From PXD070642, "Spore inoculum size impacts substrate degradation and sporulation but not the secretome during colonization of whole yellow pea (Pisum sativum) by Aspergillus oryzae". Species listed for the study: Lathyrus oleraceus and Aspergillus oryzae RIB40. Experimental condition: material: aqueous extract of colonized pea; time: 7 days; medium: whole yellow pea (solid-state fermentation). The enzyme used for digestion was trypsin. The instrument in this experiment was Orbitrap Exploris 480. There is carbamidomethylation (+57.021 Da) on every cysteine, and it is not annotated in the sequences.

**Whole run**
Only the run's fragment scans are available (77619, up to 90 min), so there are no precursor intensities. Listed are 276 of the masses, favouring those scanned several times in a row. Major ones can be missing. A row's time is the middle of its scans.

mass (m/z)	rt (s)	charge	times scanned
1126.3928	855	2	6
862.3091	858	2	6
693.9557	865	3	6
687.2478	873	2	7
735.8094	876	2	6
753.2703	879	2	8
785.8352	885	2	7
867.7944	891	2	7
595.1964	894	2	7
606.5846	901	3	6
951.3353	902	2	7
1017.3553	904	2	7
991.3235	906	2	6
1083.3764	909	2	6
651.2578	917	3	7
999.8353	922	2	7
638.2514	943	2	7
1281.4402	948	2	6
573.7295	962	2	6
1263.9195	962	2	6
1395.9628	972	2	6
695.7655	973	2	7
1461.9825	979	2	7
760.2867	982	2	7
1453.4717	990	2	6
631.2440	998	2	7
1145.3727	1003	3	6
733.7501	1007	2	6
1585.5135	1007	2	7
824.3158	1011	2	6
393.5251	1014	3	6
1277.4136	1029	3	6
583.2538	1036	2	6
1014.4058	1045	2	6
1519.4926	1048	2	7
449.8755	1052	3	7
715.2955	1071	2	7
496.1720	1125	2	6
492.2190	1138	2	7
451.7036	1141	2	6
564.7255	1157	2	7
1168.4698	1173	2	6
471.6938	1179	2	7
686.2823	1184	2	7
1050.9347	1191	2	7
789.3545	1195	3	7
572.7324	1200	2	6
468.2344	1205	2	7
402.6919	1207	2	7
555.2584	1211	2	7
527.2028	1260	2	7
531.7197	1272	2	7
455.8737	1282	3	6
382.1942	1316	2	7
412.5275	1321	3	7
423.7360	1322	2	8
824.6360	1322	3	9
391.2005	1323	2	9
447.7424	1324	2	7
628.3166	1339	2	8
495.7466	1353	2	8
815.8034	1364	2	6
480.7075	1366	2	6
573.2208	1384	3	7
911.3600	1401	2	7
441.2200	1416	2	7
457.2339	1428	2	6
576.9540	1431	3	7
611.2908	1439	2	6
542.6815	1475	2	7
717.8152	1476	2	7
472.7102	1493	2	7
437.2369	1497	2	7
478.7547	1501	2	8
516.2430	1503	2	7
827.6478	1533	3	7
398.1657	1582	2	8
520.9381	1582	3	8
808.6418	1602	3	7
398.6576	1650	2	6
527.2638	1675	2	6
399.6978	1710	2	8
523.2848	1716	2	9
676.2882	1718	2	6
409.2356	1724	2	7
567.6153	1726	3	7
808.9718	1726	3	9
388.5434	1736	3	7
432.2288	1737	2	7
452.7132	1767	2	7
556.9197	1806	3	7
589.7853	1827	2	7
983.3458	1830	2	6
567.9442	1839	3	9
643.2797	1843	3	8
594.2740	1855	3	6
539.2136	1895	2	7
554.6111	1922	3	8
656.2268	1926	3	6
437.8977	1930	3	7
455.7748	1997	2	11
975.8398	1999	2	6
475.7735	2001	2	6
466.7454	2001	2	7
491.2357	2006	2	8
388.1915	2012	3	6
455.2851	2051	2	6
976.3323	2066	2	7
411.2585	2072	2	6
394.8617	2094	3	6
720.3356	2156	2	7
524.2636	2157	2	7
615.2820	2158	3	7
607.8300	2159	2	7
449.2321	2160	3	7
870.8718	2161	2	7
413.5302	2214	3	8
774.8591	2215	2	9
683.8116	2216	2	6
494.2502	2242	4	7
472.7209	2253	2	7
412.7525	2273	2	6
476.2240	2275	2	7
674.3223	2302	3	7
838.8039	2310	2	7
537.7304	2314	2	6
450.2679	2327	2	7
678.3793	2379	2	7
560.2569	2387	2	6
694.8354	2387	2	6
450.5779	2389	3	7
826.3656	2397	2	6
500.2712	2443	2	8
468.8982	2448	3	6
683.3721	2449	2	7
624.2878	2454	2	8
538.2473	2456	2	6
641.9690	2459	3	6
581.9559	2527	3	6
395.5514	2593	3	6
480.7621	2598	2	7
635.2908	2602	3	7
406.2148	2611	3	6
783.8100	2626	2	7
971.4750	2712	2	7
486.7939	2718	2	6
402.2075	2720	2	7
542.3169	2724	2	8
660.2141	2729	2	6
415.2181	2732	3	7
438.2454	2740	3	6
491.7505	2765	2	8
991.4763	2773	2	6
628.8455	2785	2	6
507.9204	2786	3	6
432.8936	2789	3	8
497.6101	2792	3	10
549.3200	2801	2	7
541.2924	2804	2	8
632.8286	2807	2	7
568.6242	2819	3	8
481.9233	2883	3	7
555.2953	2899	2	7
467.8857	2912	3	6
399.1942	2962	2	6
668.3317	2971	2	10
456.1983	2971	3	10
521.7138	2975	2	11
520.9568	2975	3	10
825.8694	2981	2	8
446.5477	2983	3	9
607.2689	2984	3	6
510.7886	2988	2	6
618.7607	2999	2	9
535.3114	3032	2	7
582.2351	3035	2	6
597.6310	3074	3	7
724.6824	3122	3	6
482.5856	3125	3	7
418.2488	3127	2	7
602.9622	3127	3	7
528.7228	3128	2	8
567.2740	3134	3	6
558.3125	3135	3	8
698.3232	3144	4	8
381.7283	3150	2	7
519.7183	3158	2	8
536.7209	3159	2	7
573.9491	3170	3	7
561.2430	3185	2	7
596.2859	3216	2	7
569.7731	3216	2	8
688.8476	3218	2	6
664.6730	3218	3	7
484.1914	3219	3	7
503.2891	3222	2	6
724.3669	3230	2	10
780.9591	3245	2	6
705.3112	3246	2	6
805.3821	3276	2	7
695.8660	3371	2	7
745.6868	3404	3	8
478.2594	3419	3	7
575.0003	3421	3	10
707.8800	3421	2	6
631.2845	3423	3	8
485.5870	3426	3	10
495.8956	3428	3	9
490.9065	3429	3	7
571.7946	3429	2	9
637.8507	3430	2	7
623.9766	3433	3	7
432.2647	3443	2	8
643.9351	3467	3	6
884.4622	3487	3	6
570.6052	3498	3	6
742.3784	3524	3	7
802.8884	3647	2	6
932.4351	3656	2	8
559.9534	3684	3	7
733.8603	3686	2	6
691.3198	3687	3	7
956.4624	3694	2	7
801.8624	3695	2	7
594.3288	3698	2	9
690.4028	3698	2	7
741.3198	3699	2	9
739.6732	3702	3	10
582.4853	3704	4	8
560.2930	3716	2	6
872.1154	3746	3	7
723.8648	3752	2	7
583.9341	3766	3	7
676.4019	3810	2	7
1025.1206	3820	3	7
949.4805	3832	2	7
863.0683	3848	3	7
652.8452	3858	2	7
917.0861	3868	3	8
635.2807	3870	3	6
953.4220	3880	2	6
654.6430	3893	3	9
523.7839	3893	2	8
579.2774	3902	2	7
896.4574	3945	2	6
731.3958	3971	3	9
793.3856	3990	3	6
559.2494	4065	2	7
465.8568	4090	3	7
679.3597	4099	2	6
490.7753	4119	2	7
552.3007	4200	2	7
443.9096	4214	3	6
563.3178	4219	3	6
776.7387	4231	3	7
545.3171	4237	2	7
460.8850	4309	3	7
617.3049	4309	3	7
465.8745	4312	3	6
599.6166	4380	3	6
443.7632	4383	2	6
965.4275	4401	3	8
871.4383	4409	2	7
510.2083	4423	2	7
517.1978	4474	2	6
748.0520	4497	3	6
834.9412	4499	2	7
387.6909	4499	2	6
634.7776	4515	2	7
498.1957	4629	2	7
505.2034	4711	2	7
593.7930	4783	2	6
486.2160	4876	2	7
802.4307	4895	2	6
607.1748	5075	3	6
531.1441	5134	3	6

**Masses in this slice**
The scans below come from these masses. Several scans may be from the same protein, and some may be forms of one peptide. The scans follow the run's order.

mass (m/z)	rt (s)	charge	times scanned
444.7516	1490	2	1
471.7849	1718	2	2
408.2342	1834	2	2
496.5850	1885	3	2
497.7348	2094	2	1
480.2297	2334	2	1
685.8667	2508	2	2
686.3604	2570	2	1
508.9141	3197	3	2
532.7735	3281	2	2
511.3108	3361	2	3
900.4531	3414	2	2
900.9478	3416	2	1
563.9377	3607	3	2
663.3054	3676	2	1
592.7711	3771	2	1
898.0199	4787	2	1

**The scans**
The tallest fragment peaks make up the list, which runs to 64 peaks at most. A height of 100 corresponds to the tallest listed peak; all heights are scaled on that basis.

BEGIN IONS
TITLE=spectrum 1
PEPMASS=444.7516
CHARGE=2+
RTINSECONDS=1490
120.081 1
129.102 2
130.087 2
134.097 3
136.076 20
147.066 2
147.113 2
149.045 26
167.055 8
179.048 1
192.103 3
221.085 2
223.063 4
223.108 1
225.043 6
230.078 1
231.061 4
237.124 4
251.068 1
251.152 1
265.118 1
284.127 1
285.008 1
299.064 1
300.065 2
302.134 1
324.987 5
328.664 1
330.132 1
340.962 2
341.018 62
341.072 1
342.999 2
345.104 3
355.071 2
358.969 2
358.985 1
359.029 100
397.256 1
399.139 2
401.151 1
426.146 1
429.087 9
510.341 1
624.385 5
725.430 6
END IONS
Call: YTNLHLK
Match confidence: high, 90%
From: DNA, SC001 (AO090001000447, Q2UNA0)
Peak labels: 147.113 is y1, 397.256 is y3, 510.341 is y4, 624.385 is y5, 725.430 is y6, 265.118 is b2, 129.102 is y1-H2O, 130.087 is y1-NH3, 237.124 is a2, 136.076 is immonium Y

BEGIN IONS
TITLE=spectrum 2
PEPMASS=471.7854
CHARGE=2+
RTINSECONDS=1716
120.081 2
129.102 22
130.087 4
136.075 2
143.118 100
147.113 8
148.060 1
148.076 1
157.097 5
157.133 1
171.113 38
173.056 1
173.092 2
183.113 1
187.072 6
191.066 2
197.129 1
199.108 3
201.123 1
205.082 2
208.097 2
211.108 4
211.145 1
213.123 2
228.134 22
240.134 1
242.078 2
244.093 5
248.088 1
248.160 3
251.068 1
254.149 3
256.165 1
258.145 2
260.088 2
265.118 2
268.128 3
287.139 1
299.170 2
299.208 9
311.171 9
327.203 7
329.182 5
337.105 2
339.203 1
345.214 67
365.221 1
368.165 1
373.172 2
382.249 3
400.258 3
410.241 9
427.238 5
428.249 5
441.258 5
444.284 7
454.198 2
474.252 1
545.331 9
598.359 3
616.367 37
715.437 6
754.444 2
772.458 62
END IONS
Call: AVGVATVPTK
Match confidence: very high, 99%
From: DNA, SC001 (AO090001000447, Q2UNA0)
Peak labels: 147.113 is y1, 248.160 is y2, 345.214 is y3, 444.284 is y4, 545.331 is y5, 616.367 is y6, 715.437 is y7, 772.458 is y8, 171.113 is b2, 228.134 is b3, 327.203 is b4, 598.359 is b7, 129.102 is y1-H2O, 130.087 is y1-NH3, 754.444 is y8-H2O, 143.118 is a2, 299.208 is a4, 157.097 is internal VG, 173.092 is internal AT, 183.113 is internal TV-H2O, 197.129 is internal VP, 199.108 is internal PT, 201.123 is internal TV, 256.165 is internal VGV, 329.182 is internal GVAT

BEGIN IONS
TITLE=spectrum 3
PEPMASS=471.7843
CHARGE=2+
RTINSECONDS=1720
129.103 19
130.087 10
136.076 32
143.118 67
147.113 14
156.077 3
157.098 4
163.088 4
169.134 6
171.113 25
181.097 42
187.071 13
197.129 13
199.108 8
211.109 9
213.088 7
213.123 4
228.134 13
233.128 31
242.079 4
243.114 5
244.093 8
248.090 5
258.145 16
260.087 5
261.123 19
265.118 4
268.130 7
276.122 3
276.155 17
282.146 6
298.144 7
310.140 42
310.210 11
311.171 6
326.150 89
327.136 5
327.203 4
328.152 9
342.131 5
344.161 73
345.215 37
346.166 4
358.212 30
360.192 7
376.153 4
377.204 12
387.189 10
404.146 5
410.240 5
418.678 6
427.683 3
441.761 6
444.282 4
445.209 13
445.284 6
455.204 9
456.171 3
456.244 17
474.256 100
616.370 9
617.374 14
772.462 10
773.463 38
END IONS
Same precursor as scan 2 and at about the same time. Recurring here: that scan's b2, b3, b4, y1, y3, y4, y6 and y8.
Call: AVGVATVPTK
Match confidence: very high, 99%
From: DNA, SC001 (AO090001000447, Q2UNA0)
Peak labels: 147.113 is y1, 345.215 is y3, 444.282 is y4, 616.370 is y6, 772.462 is y8, 171.113 is b2, 228.134 is b3, 327.203 is b4, 129.103 is y1-H2O, 130.087 is y1-NH3, 143.118 is a2

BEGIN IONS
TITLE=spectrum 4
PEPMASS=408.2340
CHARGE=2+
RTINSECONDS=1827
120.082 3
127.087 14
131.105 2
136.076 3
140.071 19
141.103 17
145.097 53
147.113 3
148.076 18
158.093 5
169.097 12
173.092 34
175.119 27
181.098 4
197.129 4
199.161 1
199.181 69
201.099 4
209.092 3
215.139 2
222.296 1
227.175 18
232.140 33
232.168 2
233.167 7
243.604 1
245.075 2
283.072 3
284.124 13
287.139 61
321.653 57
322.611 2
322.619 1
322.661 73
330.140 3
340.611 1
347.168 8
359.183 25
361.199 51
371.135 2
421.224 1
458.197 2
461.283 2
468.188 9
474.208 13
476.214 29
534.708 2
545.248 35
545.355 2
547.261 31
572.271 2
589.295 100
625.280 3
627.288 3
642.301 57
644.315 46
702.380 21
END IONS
Call: IIIEDGR
Match confidence: very high, 99%
From: DNA, SC001 (AO090001000447, Q2UNA0)
Peak labels: 175.119 is y1, 232.140 is y2, 347.168 is y3, 476.214 is y4, 589.295 is y5, 702.380 is y6, 227.175 is b2, 158.093 is y1-NH3, 330.140 is y3-NH3, 458.197 is y4-H2O, 572.271 is y5-NH3, 199.181 is a2

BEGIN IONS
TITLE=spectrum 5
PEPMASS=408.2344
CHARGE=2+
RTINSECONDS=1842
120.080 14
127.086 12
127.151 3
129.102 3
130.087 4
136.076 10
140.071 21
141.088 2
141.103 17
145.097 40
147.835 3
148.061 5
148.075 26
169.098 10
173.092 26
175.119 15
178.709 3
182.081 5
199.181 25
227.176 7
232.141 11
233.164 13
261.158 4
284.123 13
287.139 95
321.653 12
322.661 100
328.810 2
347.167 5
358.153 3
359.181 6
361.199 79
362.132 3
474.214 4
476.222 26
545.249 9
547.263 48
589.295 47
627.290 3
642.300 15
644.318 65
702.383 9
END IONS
The same precursor as scan 4 and at about the same time. Recurring here: scan 4's b2, y1, y2, y3, y5 and y6.
Call: IIIEDGR
Match confidence: high, 90%
From: DNA, SC001 (AO090001000447, Q2UNA0)
Peak labels: 175.119 is y1, 232.141 is y2, 347.167 is y3, 589.295 is y5, 702.383 is y6, 227.176 is b2, 199.181 is a2

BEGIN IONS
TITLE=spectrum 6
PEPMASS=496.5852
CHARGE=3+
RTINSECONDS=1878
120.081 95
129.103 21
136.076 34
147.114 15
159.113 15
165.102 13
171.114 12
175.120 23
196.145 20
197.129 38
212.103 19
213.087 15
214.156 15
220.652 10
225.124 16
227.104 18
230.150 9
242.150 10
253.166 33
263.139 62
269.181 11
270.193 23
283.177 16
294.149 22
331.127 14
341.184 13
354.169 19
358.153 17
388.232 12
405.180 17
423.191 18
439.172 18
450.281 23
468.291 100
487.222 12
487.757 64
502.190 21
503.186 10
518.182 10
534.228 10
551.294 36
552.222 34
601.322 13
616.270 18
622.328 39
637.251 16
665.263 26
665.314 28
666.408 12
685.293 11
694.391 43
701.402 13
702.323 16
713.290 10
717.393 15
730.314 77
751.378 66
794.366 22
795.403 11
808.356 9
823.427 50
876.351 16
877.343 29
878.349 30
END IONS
Call: IRPTPEELEEM[Oxidation]K
Match confidence: very high, 99%
From: DNA, SC001 (AO090001000447, Q2UNA0)
Peak labels: 147.114 is y1, 294.149 is y2, 423.191 is y3, 212.103 is y3++, 665.314 is y5, 794.366 is y6, 270.193 is b2, 468.291 is b4, 283.177 is b5++, 694.391 is b6, 823.427 is b7, 129.103 is y1-H2O, 230.150 is y2-CH4SO, 405.180 is y3-H2O, 534.228 is y4-H2O, 601.322 is y5-CH4SO, 253.166 is b2-NH3, 175.120 is b3-H2O++, 450.281 is b4-H2O

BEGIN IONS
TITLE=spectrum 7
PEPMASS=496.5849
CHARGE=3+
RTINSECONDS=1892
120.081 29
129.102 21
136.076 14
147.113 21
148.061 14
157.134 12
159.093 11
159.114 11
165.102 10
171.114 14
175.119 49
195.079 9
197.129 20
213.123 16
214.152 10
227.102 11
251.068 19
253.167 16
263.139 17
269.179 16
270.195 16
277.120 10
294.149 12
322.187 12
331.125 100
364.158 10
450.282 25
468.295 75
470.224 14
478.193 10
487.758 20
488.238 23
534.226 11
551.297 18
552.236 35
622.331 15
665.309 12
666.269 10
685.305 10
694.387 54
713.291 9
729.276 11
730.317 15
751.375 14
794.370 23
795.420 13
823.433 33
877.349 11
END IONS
The same precursor as scan 6 and at about the same time. Shared peaks include that scan's b2, b4, b6, b7, y1, y2, y5 and y6.
Call: IRPTPEELEEM[Oxidation]K
Match confidence: very high, 99%
From: DNA, SC001 (AO090001000447, Q2UNA0)
Peak labels: 147.113 is y1, 294.149 is y2, 552.236 is y4, 665.309 is y5, 794.370 is y6, 270.195 is b2, 468.295 is b4, 694.387 is b6, 823.433 is b7, 129.102 is y1-H2O, 277.120 is y2-NH3, 488.238 is y4-CH4SO, 534.226 is y4-H2O, 253.167 is b2-NH3, 175.119 is b3-H2O++, 450.282 is b4-H2O, 227.102 is internal PE

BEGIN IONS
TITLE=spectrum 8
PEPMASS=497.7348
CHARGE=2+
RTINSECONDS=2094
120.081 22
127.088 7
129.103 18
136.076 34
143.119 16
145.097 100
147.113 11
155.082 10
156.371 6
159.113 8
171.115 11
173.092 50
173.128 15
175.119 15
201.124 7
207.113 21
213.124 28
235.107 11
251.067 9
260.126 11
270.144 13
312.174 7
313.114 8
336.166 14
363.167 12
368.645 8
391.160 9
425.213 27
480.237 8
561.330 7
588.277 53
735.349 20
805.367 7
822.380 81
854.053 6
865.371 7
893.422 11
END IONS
Call: TASFYYSR
Match confidence: very high, 99%
From: DNA, SC001 (AO090001000447, Q2UNA0)
Peak labels: 175.119 is y1, 425.213 is y3, 588.277 is y4, 735.349 is y5, 822.380 is y6, 893.422 is y7, 173.092 is b2, 260.126 is b3, 155.082 is b2-H2O, 145.097 is a2, 207.113 is internal SF-CO, 235.107 is internal SF, 120.081 is immonium F, 136.076 is immonium Y

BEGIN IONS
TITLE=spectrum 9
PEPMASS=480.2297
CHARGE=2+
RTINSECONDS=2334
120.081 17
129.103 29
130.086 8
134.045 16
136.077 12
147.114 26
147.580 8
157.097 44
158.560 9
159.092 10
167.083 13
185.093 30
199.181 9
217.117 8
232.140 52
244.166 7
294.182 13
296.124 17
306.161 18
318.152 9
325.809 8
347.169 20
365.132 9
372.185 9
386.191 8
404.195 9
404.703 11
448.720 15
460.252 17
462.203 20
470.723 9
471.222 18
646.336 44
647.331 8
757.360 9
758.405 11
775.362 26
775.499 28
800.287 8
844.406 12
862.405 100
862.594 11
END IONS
Call: PSEWLDGR
Match confidence: very high, 99%
From: DNA, SC001 (AO090001000447, Q2UNA0)
Peak labels: 232.140 is y2, 347.169 is y3, 460.252 is y4, 646.336 is y5, 775.362 is y6, 862.405 is y7, 185.093 is b2, 757.360 is y6-H2O, 844.406 is y7-H2O, 167.083 is b2-H2O, 296.124 is b3-H2O, 157.097 is a2, 471.222 is precursor-H2O++, 159.092 is immonium W

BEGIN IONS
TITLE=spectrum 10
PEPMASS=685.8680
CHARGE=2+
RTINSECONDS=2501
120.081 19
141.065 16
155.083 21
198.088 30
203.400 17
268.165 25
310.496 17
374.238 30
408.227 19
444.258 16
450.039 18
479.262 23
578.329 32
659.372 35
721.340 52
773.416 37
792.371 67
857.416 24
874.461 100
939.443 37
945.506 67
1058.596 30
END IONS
Call: GTGPLATNGIDAGVK
Match confidence: very high, 99%
From: DNA, SC001 (AO090001000447, Q2UNA0)
Peak labels: 374.238 is y4, 659.372 is y7, 773.416 is y8, 874.461 is y9, 945.506 is y10, 1058.596 is y11, 578.329 is y12++, 141.065 is b2-H2O, 198.088 is b3-H2O, 408.227 is b5-H2O, 479.262 is b6-H2O, 155.083 is internal GP, 268.165 is internal GPL

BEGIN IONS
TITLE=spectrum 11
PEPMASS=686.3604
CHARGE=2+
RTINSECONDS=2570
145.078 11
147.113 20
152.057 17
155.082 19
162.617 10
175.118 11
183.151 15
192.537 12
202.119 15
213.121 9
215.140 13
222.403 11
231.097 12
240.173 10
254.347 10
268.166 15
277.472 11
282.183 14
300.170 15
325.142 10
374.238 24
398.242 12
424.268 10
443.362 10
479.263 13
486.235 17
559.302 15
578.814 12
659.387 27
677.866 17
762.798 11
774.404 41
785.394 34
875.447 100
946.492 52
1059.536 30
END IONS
Against scan 10, the neutral mass is about 0.98 Da heavier. Shared peaks include that scan's y4. Moved by the same mass, divided by the ion's charge: that scan's y8 to 774.404, y9 to 875.447, y10 to 946.492, y12++ to 578.814.
Call: GTGPLATN[Deamidated]GIDAGVK
Match confidence: moderate, 80%
From: DNA, SC001 (AO090001000447, Q2UNA0), if the peptide is right
Peak labels: 147.113 is y1, 374.238 is y4, 774.404 is y8, 875.447 is y9, 946.492 is y10, 578.814 is y12++, 479.263 is b6-H2O, 268.166 is internal GPL, 282.183 is internal PLA

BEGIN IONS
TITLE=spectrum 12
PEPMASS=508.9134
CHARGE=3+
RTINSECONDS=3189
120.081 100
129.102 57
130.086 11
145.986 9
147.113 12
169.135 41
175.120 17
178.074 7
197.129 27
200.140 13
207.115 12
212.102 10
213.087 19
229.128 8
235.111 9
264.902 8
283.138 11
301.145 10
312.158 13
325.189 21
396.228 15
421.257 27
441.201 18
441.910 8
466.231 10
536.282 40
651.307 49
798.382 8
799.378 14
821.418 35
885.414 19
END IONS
Call: AKPDVESFDDFVR
Match confidence: very high, 99%
From: DNA, SC001 (AO090001000447, Q2UNA0)
Peak labels: 175.120 is y1, 421.257 is y3, 536.282 is y4, 651.307 is y5, 798.382 is y6, 885.414 is y7, 200.140 is b2, 312.158 is b6-NH3++, 207.115 is internal SF-CO, 213.087 is internal PD, 235.111 is internal SF, 441.201 is internal PDVE, 120.081 is immonium F

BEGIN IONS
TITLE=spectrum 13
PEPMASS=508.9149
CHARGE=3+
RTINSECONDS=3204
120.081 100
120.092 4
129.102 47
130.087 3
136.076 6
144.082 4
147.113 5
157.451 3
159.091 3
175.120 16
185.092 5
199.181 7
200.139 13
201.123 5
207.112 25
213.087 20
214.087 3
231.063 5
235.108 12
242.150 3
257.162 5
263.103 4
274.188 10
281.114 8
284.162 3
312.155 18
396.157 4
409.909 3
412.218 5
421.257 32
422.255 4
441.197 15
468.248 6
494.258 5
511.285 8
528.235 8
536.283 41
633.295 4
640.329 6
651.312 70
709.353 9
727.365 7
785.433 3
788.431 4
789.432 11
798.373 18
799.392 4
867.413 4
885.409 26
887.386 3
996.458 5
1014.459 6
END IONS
The same precursor as scan 12 and at about the same time. The peaks in common include that scan's b2, y1, y3, y4, y5, y6 and y7.
Call: AKPDVESFDDFVR
Match confidence: very high, 98%
From: DNA, SC001 (AO090001000447, Q2UNA0)
Peak labels: 175.120 is y1, 274.188 is y2, 421.257 is y3, 536.283 is y4, 651.312 is y5, 798.373 is y6, 885.409 is y7, 1014.459 is y8, 200.139 is b2, 412.218 is b4, 511.285 is b5, 640.329 is b6, 727.365 is b7, 257.162 is y2-NH3, 633.295 is y5-H2O, 867.413 is y7-H2O, 996.458 is y8-H2O, 494.258 is b5-NH3, 312.155 is b6-NH3++, 709.353 is b7-H2O, 185.092 is internal PD-CO, 207.112 is internal SF-CO, 213.087 is internal PD, 231.063 is internal DD, 235.108 is internal SF, 263.103 is internal FD, 441.197 is internal PDVE, 528.235 is internal PDVES, 120.081 is immonium F

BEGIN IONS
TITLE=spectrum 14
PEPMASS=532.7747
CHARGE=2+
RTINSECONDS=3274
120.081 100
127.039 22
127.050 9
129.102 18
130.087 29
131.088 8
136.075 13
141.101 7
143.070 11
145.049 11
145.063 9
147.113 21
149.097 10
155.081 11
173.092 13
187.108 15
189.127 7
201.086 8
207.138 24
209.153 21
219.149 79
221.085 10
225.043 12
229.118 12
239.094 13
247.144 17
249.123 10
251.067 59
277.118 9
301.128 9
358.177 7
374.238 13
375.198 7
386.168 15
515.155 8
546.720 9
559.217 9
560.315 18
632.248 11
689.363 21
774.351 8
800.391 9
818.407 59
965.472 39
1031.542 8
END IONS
Call: VFEEWNLK
Match confidence: very high, 99%
From: DNA, SC001 (AO090001000447, Q2UNA0)
Peak labels: 147.113 is y1, 374.238 is y3, 560.315 is y4, 689.363 is y5, 818.407 is y6, 965.472 is y7, 247.144 is b2, 129.102 is y1-H2O, 130.087 is y1-NH3, 800.391 is y6-H2O, 358.177 is b3-H2O, 219.149 is a2, 249.123 is internal FE-CO, 277.118 is internal FE, 301.128 is internal WN, 559.217 is internal EEWN, 120.081 is immonium F, 131.088 is y1-NH3 isotope

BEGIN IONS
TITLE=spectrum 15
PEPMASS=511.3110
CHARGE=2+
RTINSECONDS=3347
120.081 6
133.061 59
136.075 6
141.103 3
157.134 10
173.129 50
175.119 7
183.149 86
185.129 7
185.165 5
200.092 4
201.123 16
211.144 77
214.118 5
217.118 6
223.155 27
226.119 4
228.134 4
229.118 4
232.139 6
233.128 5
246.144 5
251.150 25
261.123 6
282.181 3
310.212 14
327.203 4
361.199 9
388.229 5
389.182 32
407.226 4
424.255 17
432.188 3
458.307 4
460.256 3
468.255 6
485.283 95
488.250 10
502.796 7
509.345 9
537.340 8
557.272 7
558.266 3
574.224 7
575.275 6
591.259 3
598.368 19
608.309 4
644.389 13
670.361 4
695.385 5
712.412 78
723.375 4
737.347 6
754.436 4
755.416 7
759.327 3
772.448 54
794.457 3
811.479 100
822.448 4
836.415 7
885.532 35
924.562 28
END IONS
Call: PLVNLPGVGR
Match confidence: very high, 99%
From: DNA, SC001 (AO090001000447, Q2UNA0)
Peak labels: 175.119 is y1, 232.139 is y2, 388.229 is y4, 485.283 is y5, 598.368 is y6, 712.412 is y7, 811.479 is y8, 924.562 is y9, 211.144 is b2, 310.212 is b3, 424.255 is b4, 537.340 is b5, 468.255 is y5-NH3, 695.385 is y7-NH3, 794.457 is y8-NH3, 407.226 is b4-NH3, 183.149 is a2, 509.345 is a5, 502.796 is precursor-NH3++, 214.118 is internal VN, 228.134 is internal NL, 327.203 is internal LVN

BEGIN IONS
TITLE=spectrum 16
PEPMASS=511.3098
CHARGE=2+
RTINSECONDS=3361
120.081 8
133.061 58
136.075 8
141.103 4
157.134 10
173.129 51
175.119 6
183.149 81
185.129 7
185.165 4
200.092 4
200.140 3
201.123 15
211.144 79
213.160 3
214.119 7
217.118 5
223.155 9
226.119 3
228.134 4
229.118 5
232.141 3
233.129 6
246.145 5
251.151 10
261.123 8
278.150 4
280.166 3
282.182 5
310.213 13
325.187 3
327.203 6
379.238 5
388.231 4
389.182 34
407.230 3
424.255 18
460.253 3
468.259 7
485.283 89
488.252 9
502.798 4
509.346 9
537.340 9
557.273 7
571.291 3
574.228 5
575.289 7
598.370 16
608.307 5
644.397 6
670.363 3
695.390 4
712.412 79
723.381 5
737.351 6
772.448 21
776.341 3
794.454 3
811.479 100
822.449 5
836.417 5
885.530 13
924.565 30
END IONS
The same precursor as scan 15 and at about the same time. Shared peaks include scan 15's y1, y2, y4, y5, y6, y7, y8 and y9.
Call: PLVNLPGVGR
Match confidence: very high, 99%
From: DNA, SC001 (AO090001000447, Q2UNA0)
Peak labels: 175.119 is y1, 232.141 is y2, 388.231 is y4, 485.283 is y5, 598.370 is y6, 712.412 is y7, 811.479 is y8, 924.565 is y9, 211.144 is b2, 310.213 is b3, 424.255 is b4, 537.340 is b5, 468.259 is y5-NH3, 695.390 is y7-NH3, 794.454 is y8-NH3, 407.230 is b4-NH3, 183.149 is a2, 509.346 is a5, 502.798 is precursor-NH3++, 185.165 is internal LV-CO, 200.140 is internal NL-CO, 213.160 is internal LV, 214.119 is internal VN, 228.134 is internal NL, 325.187 is internal NLP, 327.203 is internal LVN

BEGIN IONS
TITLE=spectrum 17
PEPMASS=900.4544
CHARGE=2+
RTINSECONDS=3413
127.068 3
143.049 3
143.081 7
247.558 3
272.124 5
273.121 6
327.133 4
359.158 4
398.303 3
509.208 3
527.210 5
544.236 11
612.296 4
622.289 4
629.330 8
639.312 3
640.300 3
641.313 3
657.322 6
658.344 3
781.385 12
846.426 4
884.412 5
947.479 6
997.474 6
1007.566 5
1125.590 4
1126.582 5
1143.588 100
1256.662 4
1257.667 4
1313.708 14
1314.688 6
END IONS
Call: AAESQGIPVTDDLQDLK
Match confidence: very high, 99%
From: DNA, SC001 (AO090001000447, Q2UNA0)
Peak labels: 846.426 is y7, 947.479 is y8, 1143.588 is y10, 1256.662 is y11, 1313.708 is y12, 143.081 is b2, 272.124 is b3, 359.158 is b4, 544.236 is b6, 657.322 is b7, 1125.590 is y10-H2O, 1126.582 is y10-NH3, 527.210 is b6-NH3, 639.312 is b7-H2O, 640.300 is b7-NH3, 629.330 is a7, 273.121 is internal SQG, 641.313 is internal PVTDDL, 1257.667 is y11 isotope

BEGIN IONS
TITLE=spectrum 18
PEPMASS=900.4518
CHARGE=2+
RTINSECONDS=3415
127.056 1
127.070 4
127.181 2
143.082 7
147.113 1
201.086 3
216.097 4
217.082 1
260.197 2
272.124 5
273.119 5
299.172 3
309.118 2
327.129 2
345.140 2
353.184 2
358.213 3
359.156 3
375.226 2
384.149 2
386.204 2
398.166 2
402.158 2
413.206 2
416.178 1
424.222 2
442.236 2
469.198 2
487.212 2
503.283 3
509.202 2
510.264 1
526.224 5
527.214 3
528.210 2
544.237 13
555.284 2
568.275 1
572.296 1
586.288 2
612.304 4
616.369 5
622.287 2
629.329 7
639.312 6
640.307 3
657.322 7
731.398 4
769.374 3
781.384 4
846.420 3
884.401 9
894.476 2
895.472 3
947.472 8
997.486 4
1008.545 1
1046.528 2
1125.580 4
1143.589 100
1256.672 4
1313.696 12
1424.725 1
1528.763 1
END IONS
Same precursor as scan 17 and at about the same time. The peaks in common include scan 17's b4, b6, b7, y7, y8, y10, y11 and y12.
Call: AAESQGIPVTDDLQDLK
Match confidence: very high, 99%
From: DNA, SC001 (AO090001000447, Q2UNA0)
Peak labels: 147.113 is y1, 260.197 is y2, 375.226 is y3, 503.283 is y4, 616.369 is y5, 731.398 is y6, 846.420 is y7, 947.472 is y8, 1046.528 is y9, 1143.589 is y10, 572.296 is y10++, 1256.672 is y11, 1313.696 is y12, 143.082 is b2, 272.124 is b3, 359.156 is b4, 487.212 is b5, 544.237 is b6, 657.322 is b7, 1125.580 is y10-H2O, 1424.725 is y13-NH3, 526.224 is b6-H2O, 527.214 is b6-NH3, 639.312 is b7-H2O, 629.329 is a7, 201.086 is internal AE, 216.097 is internal SQ, 217.082 is internal ES, 273.119 is internal SQG, 299.172 is internal QGI, 327.129 is internal ESQ-H2O, 345.140 is internal ESQ, 386.204 is internal SQGI, 413.206 is internal PVTD, 416.178 is internal AESQ

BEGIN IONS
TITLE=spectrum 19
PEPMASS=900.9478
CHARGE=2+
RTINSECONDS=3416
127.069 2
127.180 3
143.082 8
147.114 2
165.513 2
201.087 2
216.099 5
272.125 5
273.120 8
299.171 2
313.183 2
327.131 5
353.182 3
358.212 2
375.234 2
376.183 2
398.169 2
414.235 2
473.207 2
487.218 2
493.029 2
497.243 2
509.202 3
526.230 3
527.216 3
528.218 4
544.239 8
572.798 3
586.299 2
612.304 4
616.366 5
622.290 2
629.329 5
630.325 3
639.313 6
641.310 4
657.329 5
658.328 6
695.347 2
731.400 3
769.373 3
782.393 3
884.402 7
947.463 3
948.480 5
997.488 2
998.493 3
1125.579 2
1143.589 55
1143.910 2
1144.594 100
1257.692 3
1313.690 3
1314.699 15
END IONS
Call: AAESQGIPVTDDLQDLK at M+1
Match confidence: low, 50%
From: DNA, SC001 (AO090001000447, Q2UNA0), if the peptide is right
Peak labels: 147.114 is y1, 616.366 is y5, 731.400 is y6, 947.463 is y8, 1143.589 is y10, 1313.690 is y12, 143.082 is b2, 272.125 is b3, 487.218 is b5, 544.239 is b6, 657.329 is b7, 1125.579 is y10-H2O, 526.230 is b6-H2O, 527.216 is b6-NH3, 639.313 is b7-H2O, 629.329 is a7, 273.120 is internal SQG, 299.171 is internal QGI, 528.218 is b6-NH3 isotope, 658.328 is b7 isotope, 1144.594 is y10 isotope, 1314.699 is y12 isotope

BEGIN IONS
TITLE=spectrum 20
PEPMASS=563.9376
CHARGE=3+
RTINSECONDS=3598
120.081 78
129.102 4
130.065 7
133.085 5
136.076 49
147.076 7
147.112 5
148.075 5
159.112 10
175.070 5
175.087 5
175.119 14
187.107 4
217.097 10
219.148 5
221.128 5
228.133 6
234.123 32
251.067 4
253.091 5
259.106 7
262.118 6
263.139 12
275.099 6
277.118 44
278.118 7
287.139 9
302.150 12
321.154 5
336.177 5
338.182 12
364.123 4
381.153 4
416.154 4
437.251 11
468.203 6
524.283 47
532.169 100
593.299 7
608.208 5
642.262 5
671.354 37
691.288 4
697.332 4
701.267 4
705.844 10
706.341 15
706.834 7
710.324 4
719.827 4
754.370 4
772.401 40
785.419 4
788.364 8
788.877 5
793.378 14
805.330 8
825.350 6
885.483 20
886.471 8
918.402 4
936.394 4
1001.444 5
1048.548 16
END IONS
Call: NFQDHYLTFSVYR
Match confidence: very high, 99%
From: DNA, SC001 (AO090001000447, Q2UNA0)
Peak labels: 175.119 is y1, 338.182 is y2, 437.251 is y3, 524.283 is y4, 671.354 is y5, 336.177 is y5++, 772.401 is y6, 885.483 is y7, 1048.548 is y8, 593.299 is y9++, 262.118 is b2, 642.262 is b5, 805.330 is b6, 918.402 is b7, 321.154 is y2-NH3, 705.844 is y11-H2O++, 706.341 is y11-NH3++, 1001.444 is b8-H2O, 234.123 is a2, 159.112 is internal SV-CO, 187.107 is internal SV, 253.091 is internal DH, 263.139 is internal VY, 381.153 is internal QDH, 416.154 is internal DHY, 120.081 is immonium F, 136.076 is immonium Y

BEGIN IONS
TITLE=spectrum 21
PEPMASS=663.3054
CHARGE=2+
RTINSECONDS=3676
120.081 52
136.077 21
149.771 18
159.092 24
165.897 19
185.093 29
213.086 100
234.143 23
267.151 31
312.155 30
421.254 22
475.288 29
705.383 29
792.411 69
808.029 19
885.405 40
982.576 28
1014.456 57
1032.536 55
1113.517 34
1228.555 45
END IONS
Against scan 13, the neutral mass is about 199.13 Da lighter. The peaks in common include scan 13's y3, y7 and y8. Moved by the same mass: that scan's b4 to 213.086 (b2 here), b5 to 312.155 (b3 here).
Call: PDVESFDDFVR
Match confidence: very high, 99%
From: DNA, SC001 (AO090001000447, Q2UNA0)
Peak labels: 421.254 is y3, 885.405 is y7, 1014.456 is y8, 1113.517 is y9, 1228.555 is y10, 213.086 is b2, 312.155 is b3, 185.093 is a2, 120.081 is immonium F

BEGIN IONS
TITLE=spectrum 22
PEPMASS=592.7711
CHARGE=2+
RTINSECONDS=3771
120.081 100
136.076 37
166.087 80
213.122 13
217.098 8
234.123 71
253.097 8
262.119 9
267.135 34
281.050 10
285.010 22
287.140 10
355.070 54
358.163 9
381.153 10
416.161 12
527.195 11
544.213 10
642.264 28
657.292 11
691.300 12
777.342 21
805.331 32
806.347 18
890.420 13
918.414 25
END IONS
Against scan 20, this peptide measures about 505.26 Da lighter. Recurring here: that scan's b2, b5, b6 and b7. Shifted by that mass: scan 20's y5 to 166.087 (y1 here), y6 to 267.135 (y2 here).
Call: NFQDHYLTF
Match confidence: very high, 99%
From: DNA, SC001 (AO090001000447, Q2UNA0)
Peak labels: 166.087 is y1, 267.135 is y2, 262.119 is b2, 642.264 is b5, 805.331 is b6, 918.414 is b7, 234.123 is a2, 890.420 is a7, 381.153 is internal QDH, 416.161 is internal DHY, 544.213 is internal QDHY, 120.081 is immonium F, 136.076 is immonium Y

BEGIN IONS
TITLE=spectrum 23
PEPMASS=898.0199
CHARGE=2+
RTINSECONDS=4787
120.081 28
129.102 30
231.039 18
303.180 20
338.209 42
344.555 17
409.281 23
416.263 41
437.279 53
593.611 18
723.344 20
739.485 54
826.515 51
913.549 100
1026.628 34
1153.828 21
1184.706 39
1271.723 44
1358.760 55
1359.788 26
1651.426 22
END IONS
Call: [Gln->pyro-Glu]-QIIVSSGTLSSPLILQR
Match confidence: very high, 99%
From: DNA, SC001 (AO090001000447, Q2UNA0)
Peak labels: 303.180 is y2, 416.263 is y3, 739.485 is y6, 826.515 is y7, 913.549 is y8, 1026.628 is y9, 1184.706 is y11, 1271.723 is y12, 1358.760 is y13, 338.209 is b3, 437.279 is b4, 409.281 is a4

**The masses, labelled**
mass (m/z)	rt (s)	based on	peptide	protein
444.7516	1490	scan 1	YTNLHLK	DNA, SC001 (Q2UNA0)
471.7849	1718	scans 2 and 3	AVGVATVPTK	DNA, SC001 (Q2UNA0)
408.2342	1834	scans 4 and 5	IIIEDGR	DNA, SC001 (Q2UNA0)
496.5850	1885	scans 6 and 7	IRPTPEELEEM[Oxidation]K	DNA, SC001 (Q2UNA0)
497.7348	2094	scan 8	TASFYYSR	DNA, SC001 (Q2UNA0)
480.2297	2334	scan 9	PSEWLDGR	DNA, SC001 (Q2UNA0)
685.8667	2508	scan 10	GTGPLATNGIDAGVK	DNA, SC001 (Q2UNA0)
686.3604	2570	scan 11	GTGPLATN[Deamidated]GIDAGVK (uncertain)	DNA, SC001 (Q2UNA0), if the peptide is right
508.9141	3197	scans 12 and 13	AKPDVESFDDFVR	DNA, SC001 (Q2UNA0)
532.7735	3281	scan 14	VFEEWNLK	DNA, SC001 (Q2UNA0)
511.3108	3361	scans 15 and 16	PLVNLPGVGR	DNA, SC001 (Q2UNA0)
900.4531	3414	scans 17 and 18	AAESQGIPVTDDLQDLK	DNA, SC001 (Q2UNA0)
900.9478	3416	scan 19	AAESQGIPVTDDLQDLK at M+1 (uncertain)	DNA, SC001 (Q2UNA0), if the peptide is right
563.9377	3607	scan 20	NFQDHYLTFSVYR	DNA, SC001 (Q2UNA0)
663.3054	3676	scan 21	PDVESFDDFVR	DNA, SC001 (Q2UNA0)
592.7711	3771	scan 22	NFQDHYLTF	DNA, SC001 (Q2UNA0)
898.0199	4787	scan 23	[Gln->pyro-Glu]-QIIVSSGTLSSPLILQR	DNA, SC001 (Q2UNA0)

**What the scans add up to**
- Scans 1, 2, 3, 4, 5, 6, 7, 8, 9, 10, 12, 13, 14, 15, 16, 17, 18, 20, 21, 22 and 23: 15 peptides of DNA, SC001 (AO090001000447, Q2UNA0). These scans cover residues 65-80, 166-182, 230-236, 244-260, 277-293, 309-344 and 353-387 of its 701 residues. Scans 11 and 19 may belong here too.